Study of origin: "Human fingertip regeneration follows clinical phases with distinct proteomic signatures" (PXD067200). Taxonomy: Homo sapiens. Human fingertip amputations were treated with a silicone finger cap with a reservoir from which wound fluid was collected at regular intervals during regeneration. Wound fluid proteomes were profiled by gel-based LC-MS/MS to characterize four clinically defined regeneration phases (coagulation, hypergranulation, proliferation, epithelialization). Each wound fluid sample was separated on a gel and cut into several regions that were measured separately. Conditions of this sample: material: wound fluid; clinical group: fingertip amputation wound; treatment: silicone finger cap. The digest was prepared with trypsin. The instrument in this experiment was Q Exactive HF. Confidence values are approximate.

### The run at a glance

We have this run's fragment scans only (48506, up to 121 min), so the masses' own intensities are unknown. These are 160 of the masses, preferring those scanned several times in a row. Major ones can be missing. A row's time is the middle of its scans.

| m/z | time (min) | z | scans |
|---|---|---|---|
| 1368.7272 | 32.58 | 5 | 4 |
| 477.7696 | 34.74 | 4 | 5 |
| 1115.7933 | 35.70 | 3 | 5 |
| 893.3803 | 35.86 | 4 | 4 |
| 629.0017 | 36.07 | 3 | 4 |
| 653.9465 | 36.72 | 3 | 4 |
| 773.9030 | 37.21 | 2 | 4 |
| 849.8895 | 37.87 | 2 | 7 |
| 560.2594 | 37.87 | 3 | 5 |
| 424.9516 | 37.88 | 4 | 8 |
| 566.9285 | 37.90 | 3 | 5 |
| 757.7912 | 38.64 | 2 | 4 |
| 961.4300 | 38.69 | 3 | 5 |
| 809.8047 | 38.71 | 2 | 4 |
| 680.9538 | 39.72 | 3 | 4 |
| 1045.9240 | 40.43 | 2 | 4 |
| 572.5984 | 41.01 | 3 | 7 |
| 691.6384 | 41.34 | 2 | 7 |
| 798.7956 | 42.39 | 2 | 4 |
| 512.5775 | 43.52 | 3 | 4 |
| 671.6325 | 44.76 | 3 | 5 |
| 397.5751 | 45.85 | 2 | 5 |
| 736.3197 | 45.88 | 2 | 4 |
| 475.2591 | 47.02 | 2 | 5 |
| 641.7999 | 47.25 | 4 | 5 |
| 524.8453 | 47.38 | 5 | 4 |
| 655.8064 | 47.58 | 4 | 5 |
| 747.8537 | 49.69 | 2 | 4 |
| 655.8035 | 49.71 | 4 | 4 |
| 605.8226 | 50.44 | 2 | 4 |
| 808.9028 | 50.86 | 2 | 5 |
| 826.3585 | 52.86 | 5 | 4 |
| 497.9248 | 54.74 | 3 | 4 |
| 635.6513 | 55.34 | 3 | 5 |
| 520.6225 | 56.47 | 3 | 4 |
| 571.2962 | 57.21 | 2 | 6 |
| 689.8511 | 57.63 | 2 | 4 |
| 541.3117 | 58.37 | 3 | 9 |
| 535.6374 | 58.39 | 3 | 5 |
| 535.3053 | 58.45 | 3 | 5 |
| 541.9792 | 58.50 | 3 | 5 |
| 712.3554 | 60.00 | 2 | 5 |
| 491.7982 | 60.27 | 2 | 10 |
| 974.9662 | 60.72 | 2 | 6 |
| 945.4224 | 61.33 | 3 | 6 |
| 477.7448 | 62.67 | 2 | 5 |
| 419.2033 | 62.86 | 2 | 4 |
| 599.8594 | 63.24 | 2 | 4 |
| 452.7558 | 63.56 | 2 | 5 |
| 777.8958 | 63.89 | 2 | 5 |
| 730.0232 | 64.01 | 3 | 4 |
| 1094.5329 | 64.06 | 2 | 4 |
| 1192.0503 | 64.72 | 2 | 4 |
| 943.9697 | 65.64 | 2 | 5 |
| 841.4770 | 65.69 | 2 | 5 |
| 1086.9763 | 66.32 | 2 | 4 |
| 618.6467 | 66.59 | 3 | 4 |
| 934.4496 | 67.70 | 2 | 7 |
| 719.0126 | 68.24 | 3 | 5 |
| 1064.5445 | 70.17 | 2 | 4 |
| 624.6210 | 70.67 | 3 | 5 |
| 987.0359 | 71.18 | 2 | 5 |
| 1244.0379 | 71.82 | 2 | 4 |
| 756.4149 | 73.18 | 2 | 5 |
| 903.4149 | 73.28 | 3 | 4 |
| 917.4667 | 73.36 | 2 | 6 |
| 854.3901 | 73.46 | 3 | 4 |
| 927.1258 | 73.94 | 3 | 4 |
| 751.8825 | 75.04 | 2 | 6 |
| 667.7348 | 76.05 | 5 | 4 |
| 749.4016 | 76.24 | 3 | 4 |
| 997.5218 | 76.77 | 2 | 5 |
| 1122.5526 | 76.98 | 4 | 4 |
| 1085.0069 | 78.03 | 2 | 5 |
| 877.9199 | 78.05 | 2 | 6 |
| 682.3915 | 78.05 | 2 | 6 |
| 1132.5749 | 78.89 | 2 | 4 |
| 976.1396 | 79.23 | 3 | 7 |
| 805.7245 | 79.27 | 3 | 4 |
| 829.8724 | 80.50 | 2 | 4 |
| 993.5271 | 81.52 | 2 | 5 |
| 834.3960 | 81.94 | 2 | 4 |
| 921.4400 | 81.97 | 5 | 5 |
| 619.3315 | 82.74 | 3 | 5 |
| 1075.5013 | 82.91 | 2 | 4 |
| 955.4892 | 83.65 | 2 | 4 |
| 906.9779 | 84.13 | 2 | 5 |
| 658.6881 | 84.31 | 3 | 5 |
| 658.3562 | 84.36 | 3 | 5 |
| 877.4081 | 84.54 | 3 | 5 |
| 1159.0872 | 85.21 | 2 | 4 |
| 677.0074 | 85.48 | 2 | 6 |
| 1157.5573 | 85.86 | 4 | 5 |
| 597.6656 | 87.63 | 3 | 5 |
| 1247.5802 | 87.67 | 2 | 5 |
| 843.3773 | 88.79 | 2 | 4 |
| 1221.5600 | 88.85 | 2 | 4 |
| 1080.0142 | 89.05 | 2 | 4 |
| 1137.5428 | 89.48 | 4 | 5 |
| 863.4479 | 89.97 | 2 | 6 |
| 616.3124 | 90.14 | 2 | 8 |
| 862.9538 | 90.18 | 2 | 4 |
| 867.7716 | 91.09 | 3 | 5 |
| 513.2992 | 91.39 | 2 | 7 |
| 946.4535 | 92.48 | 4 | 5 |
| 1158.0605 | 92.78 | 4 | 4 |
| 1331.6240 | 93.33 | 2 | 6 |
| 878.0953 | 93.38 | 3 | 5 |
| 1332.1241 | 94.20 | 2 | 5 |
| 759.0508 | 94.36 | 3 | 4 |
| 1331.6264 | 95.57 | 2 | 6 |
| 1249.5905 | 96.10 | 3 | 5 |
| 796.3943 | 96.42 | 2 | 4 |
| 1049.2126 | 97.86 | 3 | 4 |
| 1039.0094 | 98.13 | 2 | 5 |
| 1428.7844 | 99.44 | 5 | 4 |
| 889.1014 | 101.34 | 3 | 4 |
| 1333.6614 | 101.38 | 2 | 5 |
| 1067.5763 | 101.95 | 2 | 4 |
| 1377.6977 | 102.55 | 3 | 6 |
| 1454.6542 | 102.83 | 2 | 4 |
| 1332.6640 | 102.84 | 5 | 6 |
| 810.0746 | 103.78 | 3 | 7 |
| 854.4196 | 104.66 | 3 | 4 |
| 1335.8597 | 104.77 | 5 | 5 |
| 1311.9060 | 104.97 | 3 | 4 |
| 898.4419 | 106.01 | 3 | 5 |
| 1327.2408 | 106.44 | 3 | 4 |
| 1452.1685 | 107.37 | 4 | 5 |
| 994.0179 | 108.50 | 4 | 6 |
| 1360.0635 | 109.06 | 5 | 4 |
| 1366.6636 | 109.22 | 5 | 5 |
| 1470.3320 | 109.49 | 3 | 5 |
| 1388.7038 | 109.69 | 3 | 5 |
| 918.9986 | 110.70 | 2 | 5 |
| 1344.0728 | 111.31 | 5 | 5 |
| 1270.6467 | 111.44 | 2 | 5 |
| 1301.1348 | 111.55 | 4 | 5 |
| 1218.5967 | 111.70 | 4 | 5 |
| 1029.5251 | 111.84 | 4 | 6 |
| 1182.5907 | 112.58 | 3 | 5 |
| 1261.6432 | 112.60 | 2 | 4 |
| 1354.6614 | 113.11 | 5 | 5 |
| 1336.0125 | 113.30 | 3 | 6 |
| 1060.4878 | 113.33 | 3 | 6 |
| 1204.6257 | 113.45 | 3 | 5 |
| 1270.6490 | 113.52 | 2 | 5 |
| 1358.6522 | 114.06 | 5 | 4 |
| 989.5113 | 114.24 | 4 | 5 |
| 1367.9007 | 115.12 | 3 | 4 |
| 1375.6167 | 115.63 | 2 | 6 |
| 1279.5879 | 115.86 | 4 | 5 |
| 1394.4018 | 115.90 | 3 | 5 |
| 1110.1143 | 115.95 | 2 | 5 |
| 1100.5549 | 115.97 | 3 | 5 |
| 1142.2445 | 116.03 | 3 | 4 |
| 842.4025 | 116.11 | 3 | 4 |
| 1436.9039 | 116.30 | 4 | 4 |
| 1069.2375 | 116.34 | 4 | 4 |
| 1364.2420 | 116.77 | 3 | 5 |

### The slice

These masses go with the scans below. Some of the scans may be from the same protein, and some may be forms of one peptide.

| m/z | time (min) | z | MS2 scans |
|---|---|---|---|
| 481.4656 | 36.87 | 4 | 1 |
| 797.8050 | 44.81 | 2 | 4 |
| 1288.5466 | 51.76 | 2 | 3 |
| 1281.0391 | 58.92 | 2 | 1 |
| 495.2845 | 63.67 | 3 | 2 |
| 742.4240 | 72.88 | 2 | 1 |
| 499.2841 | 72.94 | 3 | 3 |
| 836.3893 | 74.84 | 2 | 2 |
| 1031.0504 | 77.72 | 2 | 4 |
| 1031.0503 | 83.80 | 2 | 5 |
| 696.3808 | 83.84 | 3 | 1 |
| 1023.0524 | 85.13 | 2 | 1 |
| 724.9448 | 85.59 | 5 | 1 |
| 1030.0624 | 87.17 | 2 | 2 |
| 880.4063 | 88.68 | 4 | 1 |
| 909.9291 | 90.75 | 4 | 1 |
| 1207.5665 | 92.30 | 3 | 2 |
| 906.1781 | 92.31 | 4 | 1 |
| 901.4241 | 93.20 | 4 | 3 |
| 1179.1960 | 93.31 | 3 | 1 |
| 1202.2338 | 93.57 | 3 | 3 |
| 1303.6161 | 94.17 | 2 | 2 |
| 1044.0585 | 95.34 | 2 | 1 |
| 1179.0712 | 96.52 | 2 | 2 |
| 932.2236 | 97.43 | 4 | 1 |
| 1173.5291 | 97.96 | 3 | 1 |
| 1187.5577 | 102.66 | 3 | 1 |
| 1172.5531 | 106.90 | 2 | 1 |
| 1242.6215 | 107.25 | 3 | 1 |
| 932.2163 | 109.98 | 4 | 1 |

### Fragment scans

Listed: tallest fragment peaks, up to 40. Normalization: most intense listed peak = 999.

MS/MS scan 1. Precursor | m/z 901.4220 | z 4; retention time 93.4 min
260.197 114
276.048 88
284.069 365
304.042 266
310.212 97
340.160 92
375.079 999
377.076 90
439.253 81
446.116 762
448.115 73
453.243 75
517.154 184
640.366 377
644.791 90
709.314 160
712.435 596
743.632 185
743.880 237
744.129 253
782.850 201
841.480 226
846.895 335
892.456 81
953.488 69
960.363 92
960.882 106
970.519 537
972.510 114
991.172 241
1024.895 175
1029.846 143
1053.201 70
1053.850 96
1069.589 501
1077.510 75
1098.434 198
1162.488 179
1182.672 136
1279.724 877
Interpreted peaks: y2 (260.197), int(PLV) (310.212), int(PQN) (340.160), int(PLVE) (439.253), int(PQNL) (453.243), y11++ (640.366), y6 (712.435), y7 (841.480), y8-NH3 (953.488), b16++ (960.363), y8 (970.519), y9 (1069.589), y10 (1182.672), y11 (1279.724)
Call: C(+57.02)C(+57.02)AAADPHEC(+57.02)YAKVFDEFKPLVEEPQNLIK with an aluminium ion in place of three protons (+23.958 Da); the site is not settled
Posterior probability: 0.40

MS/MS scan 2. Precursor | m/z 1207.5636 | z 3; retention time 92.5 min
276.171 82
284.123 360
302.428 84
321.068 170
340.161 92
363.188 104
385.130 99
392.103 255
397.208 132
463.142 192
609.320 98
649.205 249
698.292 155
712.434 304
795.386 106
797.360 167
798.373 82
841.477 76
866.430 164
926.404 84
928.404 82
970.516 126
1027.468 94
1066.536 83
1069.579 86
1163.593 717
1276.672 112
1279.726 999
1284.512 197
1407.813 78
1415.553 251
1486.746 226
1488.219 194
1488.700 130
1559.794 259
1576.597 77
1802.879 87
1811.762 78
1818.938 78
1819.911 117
Interpreted peaks: int(ADP) (284.123), b2 (321.068), int(PQN) (340.161), b3 (392.103), b4 (463.142), b6 (649.205), y6 (712.434), y7 (841.477), y8 (970.516), y9 (1069.579), y11 (1279.726), y12 (1407.813), y24++ (1486.746), b13 (1576.597)
Call: C(+57.02)C(+57.02)AAADPHEC(+57.02)YAK(+42.01)VFDEFKPLVEEPQNLIK
Posterior probability: 0.35

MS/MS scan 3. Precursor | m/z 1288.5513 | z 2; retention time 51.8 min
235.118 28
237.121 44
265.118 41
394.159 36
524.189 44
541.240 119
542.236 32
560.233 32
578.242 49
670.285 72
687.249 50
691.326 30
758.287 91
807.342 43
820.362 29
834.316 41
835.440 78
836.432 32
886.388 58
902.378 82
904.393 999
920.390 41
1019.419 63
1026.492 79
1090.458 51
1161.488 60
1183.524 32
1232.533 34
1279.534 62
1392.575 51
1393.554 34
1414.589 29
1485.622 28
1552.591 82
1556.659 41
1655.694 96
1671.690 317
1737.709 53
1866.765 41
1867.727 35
Interpreted peaks: int(PH) (235.118), a2 (237.121), b2 (265.118), b3 (394.159), int(PHEC(+57.02)) (524.189), y4 (541.240), b5-H2O (578.242), y5 (670.285), int(PHEC(+57.02)Y) (687.249), b6-H2O (691.326), int(PHEC(+57.02)YA) (758.287), y6 (807.342), b7-H2O (820.362), y7-H2O (886.388), y7 (904.393), y8 (1019.419), y9 (1090.458), y10 (1161.488), y11 (1232.533), precursor-H2O++ (1279.534), y12 (1392.575), y13 (1552.591), y15 (1867.727)
Call: TYETTLEK(+58.01)C(+57.02)C(+57.02)AAADPHEC(+57.02)YAK
Posterior probability: 0.75

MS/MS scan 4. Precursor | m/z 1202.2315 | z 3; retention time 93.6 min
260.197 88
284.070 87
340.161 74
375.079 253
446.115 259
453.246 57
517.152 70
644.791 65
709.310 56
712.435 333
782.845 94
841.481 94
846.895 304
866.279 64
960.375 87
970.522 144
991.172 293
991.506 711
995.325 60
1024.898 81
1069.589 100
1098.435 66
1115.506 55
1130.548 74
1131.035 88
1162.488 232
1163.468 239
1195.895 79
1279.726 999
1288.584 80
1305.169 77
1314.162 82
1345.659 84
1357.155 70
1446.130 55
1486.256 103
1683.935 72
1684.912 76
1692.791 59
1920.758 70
Interpreted peaks: nothing assigned
Call: no peptide assigned

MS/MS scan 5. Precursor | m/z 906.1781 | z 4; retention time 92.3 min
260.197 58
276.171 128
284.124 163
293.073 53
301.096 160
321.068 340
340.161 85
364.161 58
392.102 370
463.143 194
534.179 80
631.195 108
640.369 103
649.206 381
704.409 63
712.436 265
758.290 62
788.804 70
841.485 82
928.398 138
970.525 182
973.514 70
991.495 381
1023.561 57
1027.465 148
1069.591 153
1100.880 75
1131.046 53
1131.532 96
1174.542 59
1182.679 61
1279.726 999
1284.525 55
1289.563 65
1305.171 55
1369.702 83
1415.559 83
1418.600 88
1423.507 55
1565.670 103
Interpreted peaks: y2 (260.197), int(FK) (276.171), int(ADP) (284.124), a2 (293.073), b2 (321.068), int(PQN) (340.161), int(PHE) (364.161), b3 (392.102), b4 (463.143), b5 (534.179), b6-H2O (631.195), y11++ (640.369), b6 (649.206), y12++ (704.409), y6 (712.436), int(PHEC(+57.02)YA) (758.290), y7 (841.485), y8 (970.525), y16++ (973.514), y9 (1069.591), y10 (1182.679), y11 (1279.726)
Call: C(+57.02)C(+57.02)AAADPHEC(+57.02)YAK(+43.01)VFDEFKPLVEEPQNLIK
Posterior probability: 0.30

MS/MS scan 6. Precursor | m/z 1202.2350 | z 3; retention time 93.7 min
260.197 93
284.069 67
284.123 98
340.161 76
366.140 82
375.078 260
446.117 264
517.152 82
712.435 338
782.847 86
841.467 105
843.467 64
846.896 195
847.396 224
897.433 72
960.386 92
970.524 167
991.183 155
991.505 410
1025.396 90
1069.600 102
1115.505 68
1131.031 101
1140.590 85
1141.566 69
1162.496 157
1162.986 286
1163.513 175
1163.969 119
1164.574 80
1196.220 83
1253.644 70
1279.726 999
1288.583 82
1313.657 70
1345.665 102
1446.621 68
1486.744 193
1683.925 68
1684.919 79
Interpreted peaks: nothing assigned
Call: not identified

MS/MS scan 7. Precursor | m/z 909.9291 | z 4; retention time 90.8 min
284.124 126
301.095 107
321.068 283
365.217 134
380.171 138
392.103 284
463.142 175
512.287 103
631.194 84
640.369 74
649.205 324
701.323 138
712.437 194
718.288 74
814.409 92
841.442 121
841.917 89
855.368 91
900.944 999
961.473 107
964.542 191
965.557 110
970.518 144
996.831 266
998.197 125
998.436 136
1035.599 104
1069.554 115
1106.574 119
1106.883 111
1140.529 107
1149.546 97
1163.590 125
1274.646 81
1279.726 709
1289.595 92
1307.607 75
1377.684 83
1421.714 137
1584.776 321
Interpreted peaks: int(ADP) (284.124), b2 (321.068), b3 (392.103), b4 (463.142), b6-H2O (631.194), y11++ (640.369), b6 (649.205), y6 (712.437), y8 (970.518), y24+++ (996.831), y11 (1279.726), y22++ (1377.684)
Call: C(+57.02)C(+57.02)AAADPHEC(+57.02)YAK(+58.01)VFDEFKPLVEEPQNLIK
Posterior probability: 0.20
Next best: C(+57.02)C(+57.02)AAADPHEC(+57.02)YAKVFDEFK(+58.01)PLVEEPQNLIK (0.20)
Same sequence; the site is what is uncertain.

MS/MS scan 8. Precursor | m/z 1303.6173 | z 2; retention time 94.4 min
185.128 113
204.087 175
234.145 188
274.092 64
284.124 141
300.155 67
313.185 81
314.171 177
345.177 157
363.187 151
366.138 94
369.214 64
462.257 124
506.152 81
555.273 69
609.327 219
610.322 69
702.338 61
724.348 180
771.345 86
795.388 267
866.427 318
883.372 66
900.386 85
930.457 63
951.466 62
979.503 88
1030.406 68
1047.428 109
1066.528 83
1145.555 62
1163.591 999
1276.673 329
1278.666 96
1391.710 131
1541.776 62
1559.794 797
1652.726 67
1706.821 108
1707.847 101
Interpreted peaks: b2 (185.128), y2 (234.145), int(PAD) (284.124), int(AEV) (300.155), b3 (314.171), y3-H2O (345.177), y3 (363.187), int(PSLA) (369.214), y4 (462.257), int(NDEM(+15.99)) (506.152), int(PSLAAD) (555.273), y5 (609.327), y6 (724.348), b7 (771.345), y7 (795.388), y8 (866.427), b8-NH3 (883.372), b8 (900.386), y9 (979.503), b9-NH3 (1030.406), b9 (1047.428), y10 (1066.528), y11 (1163.591), y12 (1276.673), y13 (1391.710), y15-H2O (1541.776), y15 (1559.794), y16 (1706.821)
Call: IAEVENDEM(+15.99)PADLPSLAADFVESK
Posterior probability: 0.99

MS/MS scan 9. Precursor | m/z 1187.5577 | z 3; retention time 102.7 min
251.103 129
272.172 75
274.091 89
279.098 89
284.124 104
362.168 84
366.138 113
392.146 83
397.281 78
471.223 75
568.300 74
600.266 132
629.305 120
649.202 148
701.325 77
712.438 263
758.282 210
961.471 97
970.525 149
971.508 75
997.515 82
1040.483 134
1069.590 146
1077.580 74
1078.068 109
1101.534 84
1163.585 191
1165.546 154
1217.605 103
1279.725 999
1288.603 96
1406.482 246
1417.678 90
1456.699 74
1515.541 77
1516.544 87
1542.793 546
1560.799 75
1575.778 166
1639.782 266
Interpreted peaks: int(ADP) (284.124), int(PLVEE) (568.300), b6 (649.202), y6 (712.438), y8 (970.525), y9 (1069.590), y11 (1279.725), b12 (1406.482)
Call: C(+57.02)C(+57.02)AAADPHEC(+57.02)YAKVFD(-18.01)EFKPLVEEPQNLIK
Posterior probability: 0.30
Next best: C(+57.02)C(+57.02)AAADPHEC(+57.02)YAKVFDE(-18.01)FKPLVEEPQNLIK (0.05)
Same sequence; the site is what is uncertain.

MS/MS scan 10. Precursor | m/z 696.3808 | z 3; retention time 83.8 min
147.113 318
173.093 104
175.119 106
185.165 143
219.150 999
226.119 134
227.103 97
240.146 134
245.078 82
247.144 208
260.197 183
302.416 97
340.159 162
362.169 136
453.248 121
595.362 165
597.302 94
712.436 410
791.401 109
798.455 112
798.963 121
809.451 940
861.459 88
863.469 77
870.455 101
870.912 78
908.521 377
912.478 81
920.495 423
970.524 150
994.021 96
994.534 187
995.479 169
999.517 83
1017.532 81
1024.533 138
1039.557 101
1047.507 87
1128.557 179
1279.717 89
Interpreted peaks: y1 (147.113), a2 (219.150), int(PQ) (226.119), int(EP) (227.103), int(DE) (245.078), b2 (247.144), y2 (260.197), int(PQN) (340.159), b3 (362.169), b7++ (453.248), y6 (712.436), b6-NH3 (791.401), y13++ (798.963), y15-NH3++ (912.478), y8 (970.524), y16++ (994.534), y11 (1279.717)
Call: VFDEFK(+42.05)PLVEEPQNLIK
Posterior probability: 0.85

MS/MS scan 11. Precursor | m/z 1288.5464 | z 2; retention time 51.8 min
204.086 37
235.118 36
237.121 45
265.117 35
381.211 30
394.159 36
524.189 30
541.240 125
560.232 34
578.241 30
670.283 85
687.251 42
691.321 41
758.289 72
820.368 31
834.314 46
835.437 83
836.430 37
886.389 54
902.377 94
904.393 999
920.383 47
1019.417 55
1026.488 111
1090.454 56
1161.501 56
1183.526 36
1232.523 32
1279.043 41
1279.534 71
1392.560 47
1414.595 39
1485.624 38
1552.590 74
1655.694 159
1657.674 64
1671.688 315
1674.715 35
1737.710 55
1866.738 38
Interpreted peaks: int(PH) (235.118), a2 (237.121), b2 (265.117), y3 (381.211), b3 (394.159), int(PHEC(+57.02)) (524.189), y4 (541.240), b5-H2O (578.241), y5 (670.283), int(PHEC(+57.02)Y) (687.251), b6-H2O (691.321), int(PHEC(+57.02)YA) (758.289), b7-H2O (820.368), y7-H2O (886.389), y7 (904.393), y8 (1019.417), y9 (1090.454), y10 (1161.501), y11 (1232.523), precursor-H2O++ (1279.534), y12 (1392.560), y13 (1552.590)
Call: TYETTLEK(+58.01)C(+57.02)C(+57.02)AAADPHEC(+57.02)YAK
Posterior probability: 0.75

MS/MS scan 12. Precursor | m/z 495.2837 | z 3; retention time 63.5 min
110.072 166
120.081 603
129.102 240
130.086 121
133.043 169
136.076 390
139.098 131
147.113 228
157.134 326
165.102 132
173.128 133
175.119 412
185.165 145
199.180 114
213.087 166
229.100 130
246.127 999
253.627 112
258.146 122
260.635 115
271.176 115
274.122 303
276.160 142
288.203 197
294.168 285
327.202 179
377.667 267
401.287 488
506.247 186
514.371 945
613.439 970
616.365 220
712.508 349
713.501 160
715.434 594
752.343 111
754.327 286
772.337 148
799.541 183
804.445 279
Interpreted peaks: nothing assigned
Call: unidentified

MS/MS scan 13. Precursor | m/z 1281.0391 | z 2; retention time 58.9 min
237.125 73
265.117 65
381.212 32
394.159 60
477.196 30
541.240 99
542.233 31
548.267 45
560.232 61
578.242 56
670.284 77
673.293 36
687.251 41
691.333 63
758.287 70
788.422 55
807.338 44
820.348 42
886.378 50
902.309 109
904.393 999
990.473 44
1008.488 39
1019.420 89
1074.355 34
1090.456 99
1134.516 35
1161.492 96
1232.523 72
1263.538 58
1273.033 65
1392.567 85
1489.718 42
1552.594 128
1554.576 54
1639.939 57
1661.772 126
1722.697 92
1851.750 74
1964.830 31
Interpreted peaks: nothing assigned
Call: no confident match

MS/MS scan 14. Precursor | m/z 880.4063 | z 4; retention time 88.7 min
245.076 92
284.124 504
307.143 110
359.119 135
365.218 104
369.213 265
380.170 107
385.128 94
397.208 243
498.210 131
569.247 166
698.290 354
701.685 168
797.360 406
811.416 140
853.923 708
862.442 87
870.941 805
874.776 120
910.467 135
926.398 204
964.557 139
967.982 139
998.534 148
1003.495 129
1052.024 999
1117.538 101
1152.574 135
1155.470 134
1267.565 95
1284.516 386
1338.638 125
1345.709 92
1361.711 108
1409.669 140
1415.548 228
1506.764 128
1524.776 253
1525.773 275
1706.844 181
Interpreted peaks: nothing assigned
Call: none found

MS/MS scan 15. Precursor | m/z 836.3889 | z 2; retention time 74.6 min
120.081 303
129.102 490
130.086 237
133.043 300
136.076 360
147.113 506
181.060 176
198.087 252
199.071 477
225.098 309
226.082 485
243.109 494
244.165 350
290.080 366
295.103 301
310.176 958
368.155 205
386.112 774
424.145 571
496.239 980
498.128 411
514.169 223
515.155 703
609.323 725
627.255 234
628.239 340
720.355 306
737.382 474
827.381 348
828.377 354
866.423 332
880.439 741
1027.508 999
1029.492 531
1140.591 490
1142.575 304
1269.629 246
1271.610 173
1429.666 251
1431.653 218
Interpreted peaks: imm. F (120.081), y1-H2O (129.102), y1-NH3 (130.086), imm. C(cam) (133.043), imm. Y (136.076), y1 (147.113), b2-H2O (225.098), b2-NH3 (226.082), b2 (243.109), int(C(+57.02)E) (290.080), y2 (310.176), b3-NH3 (386.112), y4 (496.239), b4-H2O (514.169), b4-NH3 (515.155), y5 (609.323), b5-H2O (627.255), b5-NH3 (628.239), y6-NH3 (720.355), y6 (737.382), precursor-H2O++ (827.381), y7 (880.439), y8 (1027.508), y9 (1140.591), y10 (1269.629), y11 (1429.666)
Call: QNC(+57.02)ELFE(+14.02)QLGEYK
Posterior probability: 0.90

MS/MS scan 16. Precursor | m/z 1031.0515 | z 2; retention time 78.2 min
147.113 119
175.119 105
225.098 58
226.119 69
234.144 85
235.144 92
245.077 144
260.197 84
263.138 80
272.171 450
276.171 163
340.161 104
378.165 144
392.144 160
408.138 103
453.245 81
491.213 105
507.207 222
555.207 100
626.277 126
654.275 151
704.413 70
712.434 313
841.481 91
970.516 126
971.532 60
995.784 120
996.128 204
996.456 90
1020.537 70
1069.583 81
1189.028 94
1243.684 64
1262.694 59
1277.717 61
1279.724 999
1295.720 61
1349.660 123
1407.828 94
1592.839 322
Interpreted peaks: nothing assigned
Call: no reliable match

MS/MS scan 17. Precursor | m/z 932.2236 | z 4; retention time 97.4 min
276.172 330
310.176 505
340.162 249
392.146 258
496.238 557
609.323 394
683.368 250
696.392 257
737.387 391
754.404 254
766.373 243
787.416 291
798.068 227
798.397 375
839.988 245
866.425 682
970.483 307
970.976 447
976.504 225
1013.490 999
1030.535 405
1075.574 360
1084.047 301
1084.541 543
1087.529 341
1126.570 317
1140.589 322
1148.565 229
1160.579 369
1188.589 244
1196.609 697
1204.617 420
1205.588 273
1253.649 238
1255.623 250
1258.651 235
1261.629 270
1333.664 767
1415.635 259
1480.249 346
Relative to scan 15, this peptide measures about 2054.10 Da heavier. Shared peaks include scan 15's y2, y4, y5 and y6.
Interpreted peaks: y2 (310.176), int(PQN) (340.162), int(FDE) (392.146), y4 (496.238), y5 (609.323), y6 (737.387), b6 (766.373), y19+++ (798.397), y7 (866.425), y15++ (970.976), b8 (976.504), y8 (1013.490), b9 (1075.574), y17++ (1084.541), y9 (1126.570), y18++ (1148.565), y28+++ (1160.579), y19-NH3++ (1188.589), b10 (1204.617), y10 (1255.623), y20++ (1261.629), b11 (1333.664), y11 (1415.635)
Call: VFDEFKPLVEEPQNLIK(+42.05)QNC(+57.02)ELFEQLGEYK
Posterior probability: 0.80

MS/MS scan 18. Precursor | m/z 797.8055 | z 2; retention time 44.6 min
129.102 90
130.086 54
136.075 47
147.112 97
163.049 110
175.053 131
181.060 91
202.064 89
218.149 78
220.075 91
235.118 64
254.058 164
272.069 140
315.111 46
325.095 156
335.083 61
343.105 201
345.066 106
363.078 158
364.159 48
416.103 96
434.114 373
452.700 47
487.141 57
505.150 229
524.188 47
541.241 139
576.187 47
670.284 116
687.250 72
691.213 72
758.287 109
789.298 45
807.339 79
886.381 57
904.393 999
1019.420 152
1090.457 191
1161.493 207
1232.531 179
Interpreted peaks: y1-H2O (129.102), y1-NH3 (130.086), imm. Y (136.075), y1 (147.112), a1 (175.053), y2 (218.149), int(PH) (235.118), a2 (335.083), b2-H2O (345.066), b2 (363.078), int(PHE) (364.159), b3-H2O (416.103), b3 (434.114), y7++ (452.700), b4-H2O (487.141), b4 (505.150), int(PHEC(+57.02)) (524.188), y4 (541.241), b5 (576.187), y5 (670.284), int(PHEC(+57.02)Y) (687.250), b6 (691.213), int(PHEC(+57.02)YA) (758.287), precursor-NH3++ (789.298), y6 (807.339), y7-H2O (886.381), y7 (904.393), y8 (1019.420), y9 (1090.457), y10 (1161.493), y11 (1232.531)
Call: (+42.01)-C(+57.02)C(+57.02)AAADPHEC(+57.02)YAK
Posterior probability: 0.90

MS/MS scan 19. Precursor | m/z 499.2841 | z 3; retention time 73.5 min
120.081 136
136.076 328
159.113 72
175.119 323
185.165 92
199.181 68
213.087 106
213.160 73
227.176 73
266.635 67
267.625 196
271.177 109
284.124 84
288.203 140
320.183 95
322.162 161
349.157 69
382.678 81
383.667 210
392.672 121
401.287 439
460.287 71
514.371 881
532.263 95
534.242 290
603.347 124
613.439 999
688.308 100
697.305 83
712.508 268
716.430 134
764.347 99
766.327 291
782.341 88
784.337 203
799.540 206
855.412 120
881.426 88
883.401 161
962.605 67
Interpreted peaks: imm. Y (136.076), y1 (175.119), int(VL-CO) (185.165), int(LL-CO) (199.181), int(PD) (213.087), int(VL) (213.160), int(LL) (227.176), b4++ (267.625), y2-NH3 (271.177), y2 (288.203), b2 (322.162), b5++ (349.157), b6-H2O++ (383.667), b6++ (392.672), y3 (401.287), y4 (514.371), b4 (534.242), y5 (613.439), b5 (697.305), y6 (712.508), b6-H2O (766.327), b6 (784.337), y7 (799.540), a7 (855.412), b7 (883.401), y8 (962.605)
Call: (+27.99)-RHPDYSVVLLLR
Posterior probability: 0.90

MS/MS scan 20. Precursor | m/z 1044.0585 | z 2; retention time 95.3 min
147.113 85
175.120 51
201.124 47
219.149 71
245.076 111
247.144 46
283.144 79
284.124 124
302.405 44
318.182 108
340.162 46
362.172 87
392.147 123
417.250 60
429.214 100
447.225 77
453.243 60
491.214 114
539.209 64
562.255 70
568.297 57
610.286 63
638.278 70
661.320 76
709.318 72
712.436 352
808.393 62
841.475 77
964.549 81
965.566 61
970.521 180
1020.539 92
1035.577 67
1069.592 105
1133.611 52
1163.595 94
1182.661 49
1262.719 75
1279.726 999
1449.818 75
The same neutral mass as scan 10, in a different charge state, but 11 min later. A modification may sit on another residue here, which would move the fragments between the two sites. Shared peaks include that scan's b2, b3, y1, y6, y8 and y11.
Interpreted peaks: y1 (147.113), a2 (219.149), int(DE) (245.076), b2 (247.144), int(FK(+42.01)) (318.182), int(PQN) (340.162), b3 (362.172), int(FDE) (392.147), int(EFK(+42.01)-H2O) (429.214), int(EFK(+42.01)) (447.225), int(PQNL) (453.243), b4 (491.214), int(DEFK(+42.01)) (562.255), int(PLVEE) (568.297), a5 (610.286), b5 (638.278), y6 (712.436), b6 (808.393), y7 (841.475), y8 (970.521), y9 (1069.592), y11 (1279.726)
Call: VFDEFK(+42.01)PLVEEPQNLIK
Posterior probability: 0.90

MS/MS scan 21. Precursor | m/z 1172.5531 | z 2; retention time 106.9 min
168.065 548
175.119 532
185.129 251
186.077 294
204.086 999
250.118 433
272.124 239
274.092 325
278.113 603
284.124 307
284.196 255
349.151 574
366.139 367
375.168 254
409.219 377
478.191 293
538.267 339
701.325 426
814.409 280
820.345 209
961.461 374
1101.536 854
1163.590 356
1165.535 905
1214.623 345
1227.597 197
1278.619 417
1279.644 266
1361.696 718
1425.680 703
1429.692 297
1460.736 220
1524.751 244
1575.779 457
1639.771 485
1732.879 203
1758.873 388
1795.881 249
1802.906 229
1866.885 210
Interpreted peaks: y1 (175.119), a2 (250.118), int(K(+27.99)D) (272.124), b2 (278.113), b3 (349.151), y3 (409.219), b4 (478.191), y4 (538.267), y5 (701.325), y6 (814.409), b7 (820.345), y9-CH4SO (1101.536), y9 (1165.535), y10-CH4SO (1214.623), y10 (1278.619), y11 (1425.680), y12 (1524.751), y13-CH4SO (1575.779), y13 (1639.771), y14 (1795.881), y15-CH4SO (1802.906)
Call: NYAEAK(+27.99)DVFLGM(+15.99)FLYEYAR
Posterior probability: 0.90

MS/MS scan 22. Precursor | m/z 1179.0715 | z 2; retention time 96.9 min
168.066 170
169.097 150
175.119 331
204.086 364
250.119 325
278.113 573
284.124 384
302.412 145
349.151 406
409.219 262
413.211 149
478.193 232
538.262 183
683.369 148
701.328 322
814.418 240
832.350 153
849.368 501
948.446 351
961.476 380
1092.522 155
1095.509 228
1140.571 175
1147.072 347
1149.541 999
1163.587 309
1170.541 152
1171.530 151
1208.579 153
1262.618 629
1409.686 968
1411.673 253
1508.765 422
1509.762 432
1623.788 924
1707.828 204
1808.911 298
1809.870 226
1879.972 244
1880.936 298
Against scan 21, the neutral mass is about 13.04 Da heavier. Shared peaks include that scan's b2, b3, b4, y1, y3, y4, y5 and y6. Shifted by that mass: that scan's y14 to 1808.911.
Interpreted peaks: y1 (175.119), a2 (250.119), b2 (278.113), b3 (349.151), y3 (409.219), b4 (478.193), y4 (538.262), y5 (701.328), y6 (814.418), b7-NH3 (832.350), b7 (849.368), b8 (948.446), y7 (961.476), y8 (1092.522), b9 (1095.509), y9 (1149.541), precursor-NH3++ (1170.541), b10 (1208.579), y10 (1262.618), y11 (1409.686), y12 (1508.765), y12 isotope (1509.762), y13 (1623.788), y14 (1808.911), y15 (1879.972)
Call: NYAEAK(+57.02)DVFLGMFLYEYAR
Posterior probability: 0.90

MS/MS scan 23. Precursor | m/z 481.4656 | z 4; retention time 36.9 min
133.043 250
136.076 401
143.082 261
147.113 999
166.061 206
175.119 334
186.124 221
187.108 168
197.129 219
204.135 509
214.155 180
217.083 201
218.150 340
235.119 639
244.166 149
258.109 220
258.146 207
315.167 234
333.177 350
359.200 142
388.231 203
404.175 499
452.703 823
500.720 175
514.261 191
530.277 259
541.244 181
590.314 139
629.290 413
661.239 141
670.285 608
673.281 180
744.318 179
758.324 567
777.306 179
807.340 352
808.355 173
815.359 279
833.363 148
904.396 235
Relative to scan 18, the neutral mass is about 328.24 Da heavier. Recurring here: scan 18's y1, y2, y4, y5 and y6.
Interpreted peaks: imm. C(cam) (133.043), imm. Y (136.076), int(AA) (143.082), y1 (147.113), y2 (218.150), int(PH) (235.119), int(AAD) (258.109), int(EK) (258.146), y6++ (404.175), b8++ (452.703), y4 (541.244), y5 (670.285), b5-H2O (673.281), b6-H2O (744.318), y6 (807.340), b7-H2O (815.359), b7 (833.363), b8 (904.396)
Call: LEKC(+57.02)C(+57.02)AAADPHEC(+57.02)YAK
Posterior probability: 0.90

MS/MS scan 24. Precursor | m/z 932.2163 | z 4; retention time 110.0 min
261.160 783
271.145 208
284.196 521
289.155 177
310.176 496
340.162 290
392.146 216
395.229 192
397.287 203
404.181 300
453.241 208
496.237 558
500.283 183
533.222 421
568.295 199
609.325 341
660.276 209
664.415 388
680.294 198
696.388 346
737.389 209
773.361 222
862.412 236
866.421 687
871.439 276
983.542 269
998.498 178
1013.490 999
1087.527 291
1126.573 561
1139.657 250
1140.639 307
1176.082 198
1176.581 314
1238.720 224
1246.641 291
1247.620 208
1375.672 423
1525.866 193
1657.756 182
Interpreted peaks: a2 (261.160), b2-H2O (271.145), b2 (289.155), y2 (310.176), int(PQN) (340.162), int(FDE) (392.146), b3 (404.181), y4 (496.237), b4 (533.222), int(PLVEE) (568.295), y5 (609.325), b5 (680.294), y6 (737.389), y7 (866.421), y8 (1013.490), y9 (1126.573), y19++ (1176.082), y19++ isotope (1176.581), b10 (1246.641), b11 (1375.672), y13 (1657.756)
Call: (+42.01)-VFDEFKPLVEEPQNLIKQNC(+57.02)ELFEQLGEYK
Posterior probability: 0.40

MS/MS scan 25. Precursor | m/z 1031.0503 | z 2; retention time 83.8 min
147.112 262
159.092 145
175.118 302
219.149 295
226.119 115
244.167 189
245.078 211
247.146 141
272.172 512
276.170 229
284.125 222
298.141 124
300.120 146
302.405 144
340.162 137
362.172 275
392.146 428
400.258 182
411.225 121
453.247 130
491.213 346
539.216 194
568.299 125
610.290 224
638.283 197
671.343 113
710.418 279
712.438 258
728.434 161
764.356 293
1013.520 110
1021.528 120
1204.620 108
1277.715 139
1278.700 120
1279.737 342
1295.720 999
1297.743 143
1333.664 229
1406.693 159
Against scan 20, this peptide measures about 26.02 Da lighter. Recurring here: that scan's b2, b3, b4, b5 and y1.
Interpreted peaks: y1 (147.112), a2 (219.149), b2 (247.146), b3 (362.172), int(FDE) (392.146), b4 (491.213), int(FDEF) (539.216), int(PLVEE) (568.299), a5 (610.290), b5 (638.283), y6 (728.434), b10 (1204.620), y11-H2O (1277.715), y11-NH3 (1278.700), y11 (1295.720), b11 (1333.664)
Call: VFDEFKPLVEEP(+15.99)QNLIK
Posterior probability: 0.70

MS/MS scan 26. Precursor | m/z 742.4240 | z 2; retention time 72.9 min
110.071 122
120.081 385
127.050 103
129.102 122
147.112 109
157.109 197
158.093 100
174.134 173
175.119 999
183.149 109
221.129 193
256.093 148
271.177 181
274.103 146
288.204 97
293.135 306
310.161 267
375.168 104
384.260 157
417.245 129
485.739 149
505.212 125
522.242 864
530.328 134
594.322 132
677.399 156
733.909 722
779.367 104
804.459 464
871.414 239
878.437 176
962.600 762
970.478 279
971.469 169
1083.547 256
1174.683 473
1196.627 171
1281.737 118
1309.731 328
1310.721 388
Against scan 19, this peptide measures about 12.00 Da lighter. Shared peaks include that scan's y1, y2 and y8. Moved by the same mass: that scan's b2 to 310.161, b4 to 522.242, b7 to 871.414.
Interpreted peaks: imm. H (110.071), y1-H2O (157.109), y1-NH3 (158.093), y1 (175.119), y2-NH3 (271.177), y2 (288.204), b2-NH3 (293.135), b2 (310.161), y3-NH3 (384.260), b8++ (485.739), b4-NH3 (505.212), b4 (522.242), precursor-NH3++ (733.909), b7 (871.414), y8 (962.600), b8 (970.478), b9 (1083.547), y10 (1174.683), b10 (1196.627), a11 (1281.737), b11 (1309.731), y11-NH3 (1310.721)
Call: RH(+15.99)PDYSVVLLLR
Posterior probability: 0.75

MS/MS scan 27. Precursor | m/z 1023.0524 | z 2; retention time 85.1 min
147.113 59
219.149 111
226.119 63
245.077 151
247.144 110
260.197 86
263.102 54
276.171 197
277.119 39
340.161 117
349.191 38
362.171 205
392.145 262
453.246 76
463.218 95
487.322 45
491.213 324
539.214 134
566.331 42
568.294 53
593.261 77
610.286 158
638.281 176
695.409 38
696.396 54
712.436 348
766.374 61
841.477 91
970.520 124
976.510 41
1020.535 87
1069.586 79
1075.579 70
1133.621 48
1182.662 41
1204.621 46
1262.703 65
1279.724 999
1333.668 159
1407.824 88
Relative to scan 20, the neutral mass is about 42.01 Da lighter. The peaks in common include that scan's b4, b5, y1, y6, y7, y8, y9 and y11. Moved by the same mass: scan 20's b6 to 766.374.
Interpreted peaks: y1 (147.113), a2 (219.149), int(PQ) (226.119), int(DE) (245.077), b2 (247.144), y2 (260.197), int(FD) (263.102), int(FK) (276.171), int(EF) (277.119), int(PQN) (340.161), b3 (362.171), int(FDE) (392.145), int(PQNL) (453.246), a4 (463.218), y4 (487.322), b4 (491.213), int(FDEF) (539.214), int(PQNLI) (566.331), int(PLVEE) (568.294), a5 (610.286), b5 (638.281), y6-NH3 (695.409), y6 (712.436), b6 (766.374), y7 (841.477), y8 (970.520), b8 (976.510), y9 (1069.586), b9 (1075.579), y10 (1182.662), b10 (1204.621), y11-NH3 (1262.703), y11 (1279.724), b11 (1333.668), y12 (1407.824)
Call: VFDEFKPLVEEPQNLIK
Posterior probability: 0.99

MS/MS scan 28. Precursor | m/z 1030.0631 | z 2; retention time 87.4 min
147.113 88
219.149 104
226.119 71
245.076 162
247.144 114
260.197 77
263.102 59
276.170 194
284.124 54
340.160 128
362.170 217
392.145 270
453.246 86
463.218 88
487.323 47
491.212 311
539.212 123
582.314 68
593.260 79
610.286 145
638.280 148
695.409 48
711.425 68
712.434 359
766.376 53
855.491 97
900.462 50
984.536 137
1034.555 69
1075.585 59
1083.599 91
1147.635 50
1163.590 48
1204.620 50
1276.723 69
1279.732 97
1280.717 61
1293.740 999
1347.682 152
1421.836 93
Relative to scan 27, the neutral mass is about 14.02 Da heavier. The peaks in common include scan 27's b5, b6, b9, b10, y1, y2, y4 and y6. Moved by the same mass: that scan's b11 to 1347.682, y7 to 855.491, y8 to 984.536, y9 to 1083.599, y11 to 1293.740.
Interpreted peaks: y1 (147.113), a2 (219.149), int(PQ) (226.119), int(DE) (245.076), b2 (247.144), y2 (260.197), int(FD) (263.102), int(FK) (276.170), int(PQN) (340.160), b3 (362.170), int(FDE) (392.145), int(PQNL) (453.246), a4 (463.218), y4 (487.323), b4 (491.212), int(FDEF) (539.212), int(PLVEE(+14.02)) (582.314), a5 (610.286), b5 (638.280), y6-NH3 (695.409), y12++ (711.425), y6 (712.434), b6 (766.376), y7 (855.491), b15++ (900.462), y8 (984.536), b9 (1075.585), y9 (1083.599), b10 (1204.620), y11-NH3 (1276.723), y11 (1293.740), b11 (1347.682), y12 (1421.836)
Call: VFDEFKPLVEE(+14.02)PQNLIK
Posterior probability: 0.90

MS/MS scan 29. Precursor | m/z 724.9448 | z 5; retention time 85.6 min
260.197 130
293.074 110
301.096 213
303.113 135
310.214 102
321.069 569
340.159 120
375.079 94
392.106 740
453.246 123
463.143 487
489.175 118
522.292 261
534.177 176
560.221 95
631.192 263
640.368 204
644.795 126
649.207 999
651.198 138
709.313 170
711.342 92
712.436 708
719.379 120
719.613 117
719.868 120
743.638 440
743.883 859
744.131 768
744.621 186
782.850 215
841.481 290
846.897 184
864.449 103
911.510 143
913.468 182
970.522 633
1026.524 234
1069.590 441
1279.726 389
Interpreted peaks: y2 (260.197), a2 (293.074), int(C(+57.02)AA) (303.113), int(PLV) (310.214), b2 (321.069), int(PQN) (340.159), b3 (392.106), int(PQNL) (453.246), b4 (463.143), b5 (534.177), b6-H2O (631.192), y11++ (640.368), b6 (649.207), y6 (712.436), y7 (841.481), y22+++ (913.468), y8 (970.522), y9 (1069.590), y11 (1279.726)
Call: C(+57.02)C(+57.02)AAADPHEC(+57.02)YAKVFDEFK(+42.01)PLVEEPQNLIK
Posterior probability: 0.20
Next best: C(+57.02)C(+57.02)AAADPHEC(+57.02)YAK(+42.01)VFDEFKPLVEEPQNLIK (0.15)
Same sequence; the site is what is uncertain.

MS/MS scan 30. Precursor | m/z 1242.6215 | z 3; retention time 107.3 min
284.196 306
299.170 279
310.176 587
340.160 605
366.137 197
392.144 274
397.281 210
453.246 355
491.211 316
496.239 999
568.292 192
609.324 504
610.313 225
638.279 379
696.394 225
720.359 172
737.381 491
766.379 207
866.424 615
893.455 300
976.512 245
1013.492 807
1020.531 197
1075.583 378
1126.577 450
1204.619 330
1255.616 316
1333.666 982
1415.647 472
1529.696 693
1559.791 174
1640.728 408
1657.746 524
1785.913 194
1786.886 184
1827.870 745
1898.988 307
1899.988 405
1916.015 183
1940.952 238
Relative to scan 27, the neutral mass is about 1680.75 Da heavier. Recurring here: that scan's b4, b5, b6, b8, b9, b10 and b11. Shifted by that mass: that scan's y1 to 1827.870 (y14 here), y2 to 1940.952 (y15 here).
Interpreted peaks: int(IK(+42.01)) (284.196), int(K(+42.01)Q) (299.170), y2 (310.176), int(PQN) (340.160), int(FDE) (392.144), int(LIK(+42.01)) (397.281), int(PQNL) (453.246), b4 (491.211), y4 (496.239), y5 (609.324), b5 (638.279), y6-NH3 (720.359), y6 (737.381), b6 (766.379), y7 (866.424), b15++ (893.455), b8 (976.512), y8 (1013.492), b9 (1075.583), y9 (1126.577), b10 (1204.619), y10 (1255.616), b11 (1333.666), y11 (1415.647), y12 (1529.696), y13-NH3 (1640.728), y13 (1657.746), b15 (1785.913), y14 (1827.870), b16 (1898.988), b16 isotope (1899.988), y15 (1940.952)
Call: VFDEFKPLVEEPQNLIK(+42.01)QNC(+57.02)ELFEQLGEYK
Posterior probability: 0.90

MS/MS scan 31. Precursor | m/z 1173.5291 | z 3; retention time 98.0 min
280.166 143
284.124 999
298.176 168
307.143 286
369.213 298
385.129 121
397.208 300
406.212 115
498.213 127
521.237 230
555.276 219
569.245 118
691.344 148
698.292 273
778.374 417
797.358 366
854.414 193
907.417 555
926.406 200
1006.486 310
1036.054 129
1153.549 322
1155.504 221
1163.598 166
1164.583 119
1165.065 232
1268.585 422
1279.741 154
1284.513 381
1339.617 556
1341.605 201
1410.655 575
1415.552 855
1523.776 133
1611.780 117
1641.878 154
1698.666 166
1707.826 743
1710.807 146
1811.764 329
Interpreted peaks: int(LPS-H2O) (280.166), int(PAD) (284.124), int(LPS) (298.176), y2 (307.143), int(PSLA) (369.213), b3 (385.129), int(PADL) (397.208), y3 (406.212), b4 (498.213), y4 (521.237), int(PSLAAD) (555.276), b5 (569.245), y5 (691.344), b6 (698.292), y6 (778.374), b7 (797.358), y15++ (854.414), y7 (907.417), b8 (926.406), y8 (1006.486), y9 (1153.549), y10 (1268.585), b11 (1284.513), y11 (1339.617), y12 (1410.655), b12 (1415.552), b15 (1698.666), y15 (1707.826), b16 (1811.764)
Call: SHC(+57.02)IAEVENDEMPADLPSLAADFVESK(+42.01)DVC(+57.02)K
Posterior probability: 0.90

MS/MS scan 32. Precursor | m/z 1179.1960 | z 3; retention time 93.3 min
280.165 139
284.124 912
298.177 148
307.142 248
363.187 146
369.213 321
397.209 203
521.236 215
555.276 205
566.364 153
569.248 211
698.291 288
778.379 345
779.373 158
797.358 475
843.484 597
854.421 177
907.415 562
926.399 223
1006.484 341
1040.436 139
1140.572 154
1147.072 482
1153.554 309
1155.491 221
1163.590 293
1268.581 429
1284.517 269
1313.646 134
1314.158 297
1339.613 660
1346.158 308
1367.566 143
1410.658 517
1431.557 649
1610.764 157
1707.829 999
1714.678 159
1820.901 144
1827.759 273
Interpreted peaks: int(LPS-H2O) (280.165), int(PAD) (284.124), int(LPS) (298.177), y2 (307.142), int(PSLA) (369.213), int(PADL) (397.209), y4 (521.236), int(PSLAAD) (555.276), b5 (569.248), b6 (698.291), y6 (779.373), b7 (797.358), b8 (926.399), b9 (1040.436), b10 (1155.491), b11 (1284.517), y25-H2O++ (1410.658), b12 (1431.557), b15 (1714.678), b16 (1827.759)
Call: SHC(+57.02)IAEVENDEM(+15.99)PADLPSLAADFVESK(+43.01)DVC(+57.02)K
Posterior probability: 0.40

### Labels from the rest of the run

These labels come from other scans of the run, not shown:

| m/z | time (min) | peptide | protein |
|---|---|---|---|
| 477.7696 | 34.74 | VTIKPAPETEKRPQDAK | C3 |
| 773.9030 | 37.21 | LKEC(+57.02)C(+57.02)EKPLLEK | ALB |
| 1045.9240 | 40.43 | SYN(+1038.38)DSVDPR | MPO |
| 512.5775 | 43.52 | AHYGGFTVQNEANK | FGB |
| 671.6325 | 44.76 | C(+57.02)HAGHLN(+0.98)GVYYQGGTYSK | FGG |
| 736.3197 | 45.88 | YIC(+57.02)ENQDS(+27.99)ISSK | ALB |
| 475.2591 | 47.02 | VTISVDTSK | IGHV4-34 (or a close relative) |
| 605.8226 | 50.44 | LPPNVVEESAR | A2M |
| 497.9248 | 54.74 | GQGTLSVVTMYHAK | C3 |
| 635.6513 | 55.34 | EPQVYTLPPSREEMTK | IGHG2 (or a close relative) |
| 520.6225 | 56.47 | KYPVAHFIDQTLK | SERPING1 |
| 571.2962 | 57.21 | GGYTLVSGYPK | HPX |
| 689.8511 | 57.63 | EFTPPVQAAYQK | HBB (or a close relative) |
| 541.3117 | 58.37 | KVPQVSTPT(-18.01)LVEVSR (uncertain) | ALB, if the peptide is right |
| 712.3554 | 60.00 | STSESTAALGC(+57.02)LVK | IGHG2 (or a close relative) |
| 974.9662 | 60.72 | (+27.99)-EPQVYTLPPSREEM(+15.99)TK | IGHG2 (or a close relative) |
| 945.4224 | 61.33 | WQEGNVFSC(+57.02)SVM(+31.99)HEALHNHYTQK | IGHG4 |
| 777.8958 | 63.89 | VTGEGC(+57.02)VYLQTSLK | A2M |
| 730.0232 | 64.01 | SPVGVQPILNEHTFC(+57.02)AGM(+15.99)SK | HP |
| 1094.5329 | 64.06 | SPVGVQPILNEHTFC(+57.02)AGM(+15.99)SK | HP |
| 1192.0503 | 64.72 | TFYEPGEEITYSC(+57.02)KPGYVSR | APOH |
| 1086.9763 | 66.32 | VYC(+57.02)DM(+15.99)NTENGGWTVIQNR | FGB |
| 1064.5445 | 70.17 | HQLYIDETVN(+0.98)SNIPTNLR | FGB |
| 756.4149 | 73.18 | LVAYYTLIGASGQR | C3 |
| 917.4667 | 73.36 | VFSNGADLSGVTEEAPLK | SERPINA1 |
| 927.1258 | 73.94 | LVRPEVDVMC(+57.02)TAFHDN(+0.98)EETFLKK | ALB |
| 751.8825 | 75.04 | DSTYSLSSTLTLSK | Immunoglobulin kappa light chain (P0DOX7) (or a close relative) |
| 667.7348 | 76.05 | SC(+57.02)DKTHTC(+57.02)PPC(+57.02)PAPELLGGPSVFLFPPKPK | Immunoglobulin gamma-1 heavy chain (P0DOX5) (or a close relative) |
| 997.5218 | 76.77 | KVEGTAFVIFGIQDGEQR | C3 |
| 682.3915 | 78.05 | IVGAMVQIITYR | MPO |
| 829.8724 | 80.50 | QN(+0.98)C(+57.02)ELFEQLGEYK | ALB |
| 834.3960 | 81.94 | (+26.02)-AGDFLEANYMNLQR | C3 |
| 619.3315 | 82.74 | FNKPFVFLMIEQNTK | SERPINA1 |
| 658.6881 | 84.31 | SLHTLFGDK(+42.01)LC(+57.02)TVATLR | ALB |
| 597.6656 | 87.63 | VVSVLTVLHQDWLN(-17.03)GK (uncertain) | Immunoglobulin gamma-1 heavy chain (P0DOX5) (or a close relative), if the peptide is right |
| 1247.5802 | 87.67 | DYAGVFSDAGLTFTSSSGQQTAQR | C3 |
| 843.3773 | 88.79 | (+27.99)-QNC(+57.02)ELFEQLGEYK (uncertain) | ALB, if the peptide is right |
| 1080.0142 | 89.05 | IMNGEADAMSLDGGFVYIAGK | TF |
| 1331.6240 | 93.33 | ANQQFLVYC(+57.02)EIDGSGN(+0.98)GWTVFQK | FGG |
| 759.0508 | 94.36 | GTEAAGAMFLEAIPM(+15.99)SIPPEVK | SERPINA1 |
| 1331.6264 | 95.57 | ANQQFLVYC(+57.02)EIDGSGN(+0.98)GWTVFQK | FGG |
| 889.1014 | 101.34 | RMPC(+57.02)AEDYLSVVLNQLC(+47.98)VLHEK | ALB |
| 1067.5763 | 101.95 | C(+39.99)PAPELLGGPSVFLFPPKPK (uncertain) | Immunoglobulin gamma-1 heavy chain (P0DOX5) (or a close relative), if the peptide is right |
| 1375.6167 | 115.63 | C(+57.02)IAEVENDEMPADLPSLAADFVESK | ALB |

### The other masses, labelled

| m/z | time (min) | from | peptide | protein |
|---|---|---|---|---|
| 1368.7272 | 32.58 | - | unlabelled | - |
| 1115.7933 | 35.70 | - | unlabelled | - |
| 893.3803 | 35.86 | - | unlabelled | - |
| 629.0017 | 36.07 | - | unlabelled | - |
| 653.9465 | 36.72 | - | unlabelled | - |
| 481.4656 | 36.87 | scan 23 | LEKC(+57.02)C(+57.02)AAADPHEC(+57.02)YAK | ALB |
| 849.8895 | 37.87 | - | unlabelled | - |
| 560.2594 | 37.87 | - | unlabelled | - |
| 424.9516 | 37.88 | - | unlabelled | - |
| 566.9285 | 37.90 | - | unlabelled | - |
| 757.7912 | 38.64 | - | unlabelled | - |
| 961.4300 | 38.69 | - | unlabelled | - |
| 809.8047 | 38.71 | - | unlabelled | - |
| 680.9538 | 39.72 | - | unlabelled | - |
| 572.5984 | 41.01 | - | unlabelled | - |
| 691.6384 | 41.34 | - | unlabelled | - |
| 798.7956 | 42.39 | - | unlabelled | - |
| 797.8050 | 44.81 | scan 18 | (+42.01)-C(+57.02)C(+57.02)AAADPHEC(+57.02)YAK | ALB |
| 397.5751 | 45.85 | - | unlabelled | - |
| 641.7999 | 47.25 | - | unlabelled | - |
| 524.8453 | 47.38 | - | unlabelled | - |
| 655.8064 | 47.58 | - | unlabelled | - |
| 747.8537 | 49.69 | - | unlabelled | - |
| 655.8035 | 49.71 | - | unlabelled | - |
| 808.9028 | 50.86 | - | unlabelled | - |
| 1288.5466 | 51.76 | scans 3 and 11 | TYETTLEK(+58.01)C(+57.02)C(+57.02)AAADPHEC(+57.02)YAK (uncertain) | ALB, if the peptide is right |
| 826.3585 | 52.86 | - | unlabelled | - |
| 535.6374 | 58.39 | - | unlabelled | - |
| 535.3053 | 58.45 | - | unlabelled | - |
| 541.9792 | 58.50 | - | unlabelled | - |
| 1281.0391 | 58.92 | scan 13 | unlabelled | - |
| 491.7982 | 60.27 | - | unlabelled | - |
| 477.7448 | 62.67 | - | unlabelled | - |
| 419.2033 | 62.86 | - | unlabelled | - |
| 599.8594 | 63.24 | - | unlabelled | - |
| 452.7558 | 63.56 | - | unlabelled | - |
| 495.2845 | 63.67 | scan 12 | unlabelled | - |
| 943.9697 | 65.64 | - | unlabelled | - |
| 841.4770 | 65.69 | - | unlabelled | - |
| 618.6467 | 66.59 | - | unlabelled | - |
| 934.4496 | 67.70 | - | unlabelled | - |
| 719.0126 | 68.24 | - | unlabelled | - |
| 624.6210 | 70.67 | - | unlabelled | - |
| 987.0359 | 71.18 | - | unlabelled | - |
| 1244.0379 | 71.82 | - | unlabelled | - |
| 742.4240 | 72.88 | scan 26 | RH(+15.99)PDYSVVLLLR (uncertain) | ALB, if the peptide is right |
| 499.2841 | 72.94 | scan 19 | (+27.99)-RHPDYSVVLLLR | ALB |
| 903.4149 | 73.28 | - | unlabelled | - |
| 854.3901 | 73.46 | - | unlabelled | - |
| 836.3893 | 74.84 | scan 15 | QNC(+57.02)ELFE(+14.02)QLGEYK | ALB |
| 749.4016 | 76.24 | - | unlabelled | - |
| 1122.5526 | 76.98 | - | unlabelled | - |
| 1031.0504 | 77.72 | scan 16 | unlabelled | - |
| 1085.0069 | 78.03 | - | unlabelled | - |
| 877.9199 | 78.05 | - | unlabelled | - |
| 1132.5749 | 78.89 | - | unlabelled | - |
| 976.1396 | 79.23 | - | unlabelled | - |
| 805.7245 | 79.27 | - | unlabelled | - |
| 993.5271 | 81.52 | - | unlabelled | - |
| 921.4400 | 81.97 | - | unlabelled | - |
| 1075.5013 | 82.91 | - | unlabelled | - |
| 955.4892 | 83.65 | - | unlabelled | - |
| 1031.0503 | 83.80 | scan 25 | VFDEFKPLVEEP(+15.99)QNLIK (uncertain) | ALB, if the peptide is right |
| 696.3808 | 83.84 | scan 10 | VFDEFK(+42.05)PLVEEPQNLIK | ALB |
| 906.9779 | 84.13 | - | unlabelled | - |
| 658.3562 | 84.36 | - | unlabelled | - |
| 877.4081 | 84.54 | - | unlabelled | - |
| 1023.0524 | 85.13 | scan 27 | VFDEFKPLVEEPQNLIK | ALB |
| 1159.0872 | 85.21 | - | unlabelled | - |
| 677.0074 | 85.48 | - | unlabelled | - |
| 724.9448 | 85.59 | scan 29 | C(+57.02)C(+57.02)AAADPHEC(+57.02)YAKVFDEFK(+42.01)PLVEEPQNLIK (only a guess) | ALB, if the peptide is right |
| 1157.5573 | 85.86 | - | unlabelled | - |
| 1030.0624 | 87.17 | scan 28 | VFDEFKPLVEE(+14.02)PQNLIK | ALB |
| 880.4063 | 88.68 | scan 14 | unlabelled | - |
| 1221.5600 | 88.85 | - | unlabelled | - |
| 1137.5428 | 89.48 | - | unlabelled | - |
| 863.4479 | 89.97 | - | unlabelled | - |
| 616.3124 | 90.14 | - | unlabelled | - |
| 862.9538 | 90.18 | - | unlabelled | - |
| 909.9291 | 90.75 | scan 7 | C(+57.02)C(+57.02)AAADPHEC(+57.02)YAK(+58.01)VFDEFKPLVEEPQNLIK (only a guess) | ALB, if the peptide is right |
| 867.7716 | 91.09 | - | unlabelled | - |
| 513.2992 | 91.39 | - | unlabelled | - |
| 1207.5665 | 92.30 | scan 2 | C(+57.02)C(+57.02)AAADPHEC(+57.02)YAK(+42.01)VFDEFKPLVEEPQNLIK (only a guess) | ALB, if the peptide is right |
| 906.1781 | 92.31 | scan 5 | C(+57.02)C(+57.02)AAADPHEC(+57.02)YAK(+43.01)VFDEFKPLVEEPQNLIK (only a guess) | ALB, if the peptide is right |
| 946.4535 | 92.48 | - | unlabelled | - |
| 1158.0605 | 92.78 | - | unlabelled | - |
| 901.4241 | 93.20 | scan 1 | C(+57.02)C(+57.02)AAADPHEC(+57.02)YAKVFDEFKPLVEEPQNLIK with an aluminium ion in place of three protons (+23.958 Da) (unlocalised) (only a guess) | ALB, if the peptide is right |
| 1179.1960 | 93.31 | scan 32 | SHC(+57.02)IAEVENDEM(+15.99)PADLPSLAADFVESK(+43.01)DVC(+57.02)K (only a guess) | ALB, if the peptide is right |
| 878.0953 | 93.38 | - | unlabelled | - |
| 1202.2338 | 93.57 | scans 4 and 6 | unlabelled | - |
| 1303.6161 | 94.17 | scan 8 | IAEVENDEM(+15.99)PADLPSLAADFVESK | ALB |
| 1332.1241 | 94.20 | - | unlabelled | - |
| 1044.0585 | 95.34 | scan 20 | VFDEFK(+42.01)PLVEEPQNLIK | ALB |
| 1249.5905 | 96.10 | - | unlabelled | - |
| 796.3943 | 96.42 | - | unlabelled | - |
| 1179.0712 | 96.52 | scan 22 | NYAEAK(+57.02)DVFLGMFLYEYAR | ALB |
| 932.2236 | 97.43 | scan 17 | VFDEFKPLVEEPQNLIK(+42.05)QNC(+57.02)ELFEQLGEYK (uncertain) | ALB, if the peptide is right |
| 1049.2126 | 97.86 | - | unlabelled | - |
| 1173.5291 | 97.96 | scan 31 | SHC(+57.02)IAEVENDEMPADLPSLAADFVESK(+42.01)DVC(+57.02)K | ALB |
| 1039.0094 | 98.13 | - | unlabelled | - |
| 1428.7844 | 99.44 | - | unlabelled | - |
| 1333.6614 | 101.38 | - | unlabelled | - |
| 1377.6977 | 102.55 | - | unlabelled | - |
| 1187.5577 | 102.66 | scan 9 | C(+57.02)C(+57.02)AAADPHEC(+57.02)YAKVFD(-18.01)EFKPLVEEPQNLIK (only a guess) | ALB, if the peptide is right |
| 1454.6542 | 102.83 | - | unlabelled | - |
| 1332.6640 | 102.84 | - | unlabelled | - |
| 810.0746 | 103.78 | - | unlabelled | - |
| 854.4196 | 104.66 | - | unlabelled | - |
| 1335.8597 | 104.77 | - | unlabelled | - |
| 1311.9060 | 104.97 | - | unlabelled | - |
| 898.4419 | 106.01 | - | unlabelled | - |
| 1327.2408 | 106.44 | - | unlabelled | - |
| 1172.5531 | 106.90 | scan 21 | NYAEAK(+27.99)DVFLGM(+15.99)FLYEYAR | ALB |
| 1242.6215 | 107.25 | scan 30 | VFDEFKPLVEEPQNLIK(+42.01)QNC(+57.02)ELFEQLGEYK | ALB |
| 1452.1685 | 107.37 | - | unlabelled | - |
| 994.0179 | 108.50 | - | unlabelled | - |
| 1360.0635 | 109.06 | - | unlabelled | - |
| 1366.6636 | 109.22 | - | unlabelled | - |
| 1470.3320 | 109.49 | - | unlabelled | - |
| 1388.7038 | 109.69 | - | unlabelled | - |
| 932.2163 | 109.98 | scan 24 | (+42.01)-VFDEFKPLVEEPQNLIKQNC(+57.02)ELFEQLGEYK (only a guess) | ALB, if the peptide is right |
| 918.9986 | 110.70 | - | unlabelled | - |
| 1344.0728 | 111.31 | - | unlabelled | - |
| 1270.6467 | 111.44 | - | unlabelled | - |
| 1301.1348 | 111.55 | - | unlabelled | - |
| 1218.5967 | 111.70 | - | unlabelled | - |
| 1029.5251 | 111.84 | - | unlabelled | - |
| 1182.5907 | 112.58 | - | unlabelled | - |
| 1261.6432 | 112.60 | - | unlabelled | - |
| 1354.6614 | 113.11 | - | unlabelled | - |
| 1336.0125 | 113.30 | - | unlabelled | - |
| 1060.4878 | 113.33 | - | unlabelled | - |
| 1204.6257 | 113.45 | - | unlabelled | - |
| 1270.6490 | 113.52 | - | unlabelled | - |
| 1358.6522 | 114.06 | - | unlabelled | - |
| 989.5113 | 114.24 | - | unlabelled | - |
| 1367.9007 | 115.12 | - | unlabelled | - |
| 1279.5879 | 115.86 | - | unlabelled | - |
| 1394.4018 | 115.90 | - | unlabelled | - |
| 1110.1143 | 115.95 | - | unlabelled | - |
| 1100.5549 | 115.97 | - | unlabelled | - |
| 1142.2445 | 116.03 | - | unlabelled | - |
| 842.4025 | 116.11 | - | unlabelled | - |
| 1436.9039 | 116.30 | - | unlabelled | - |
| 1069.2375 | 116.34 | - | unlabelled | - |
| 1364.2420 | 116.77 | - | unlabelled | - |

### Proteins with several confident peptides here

- Scans 8, 10, 15, 18, 19, 20, 21, 22, 23, 27, 28, 30 and 31: 9 peptides of Albumin (ALB, P02768). These scans cover residues 311-372 and 381-426 of its 609 residues. Scans 1, 2, 3, 5, 7, 9, 11, 17, 24, 25, 26, 29 and 32 may belong here too.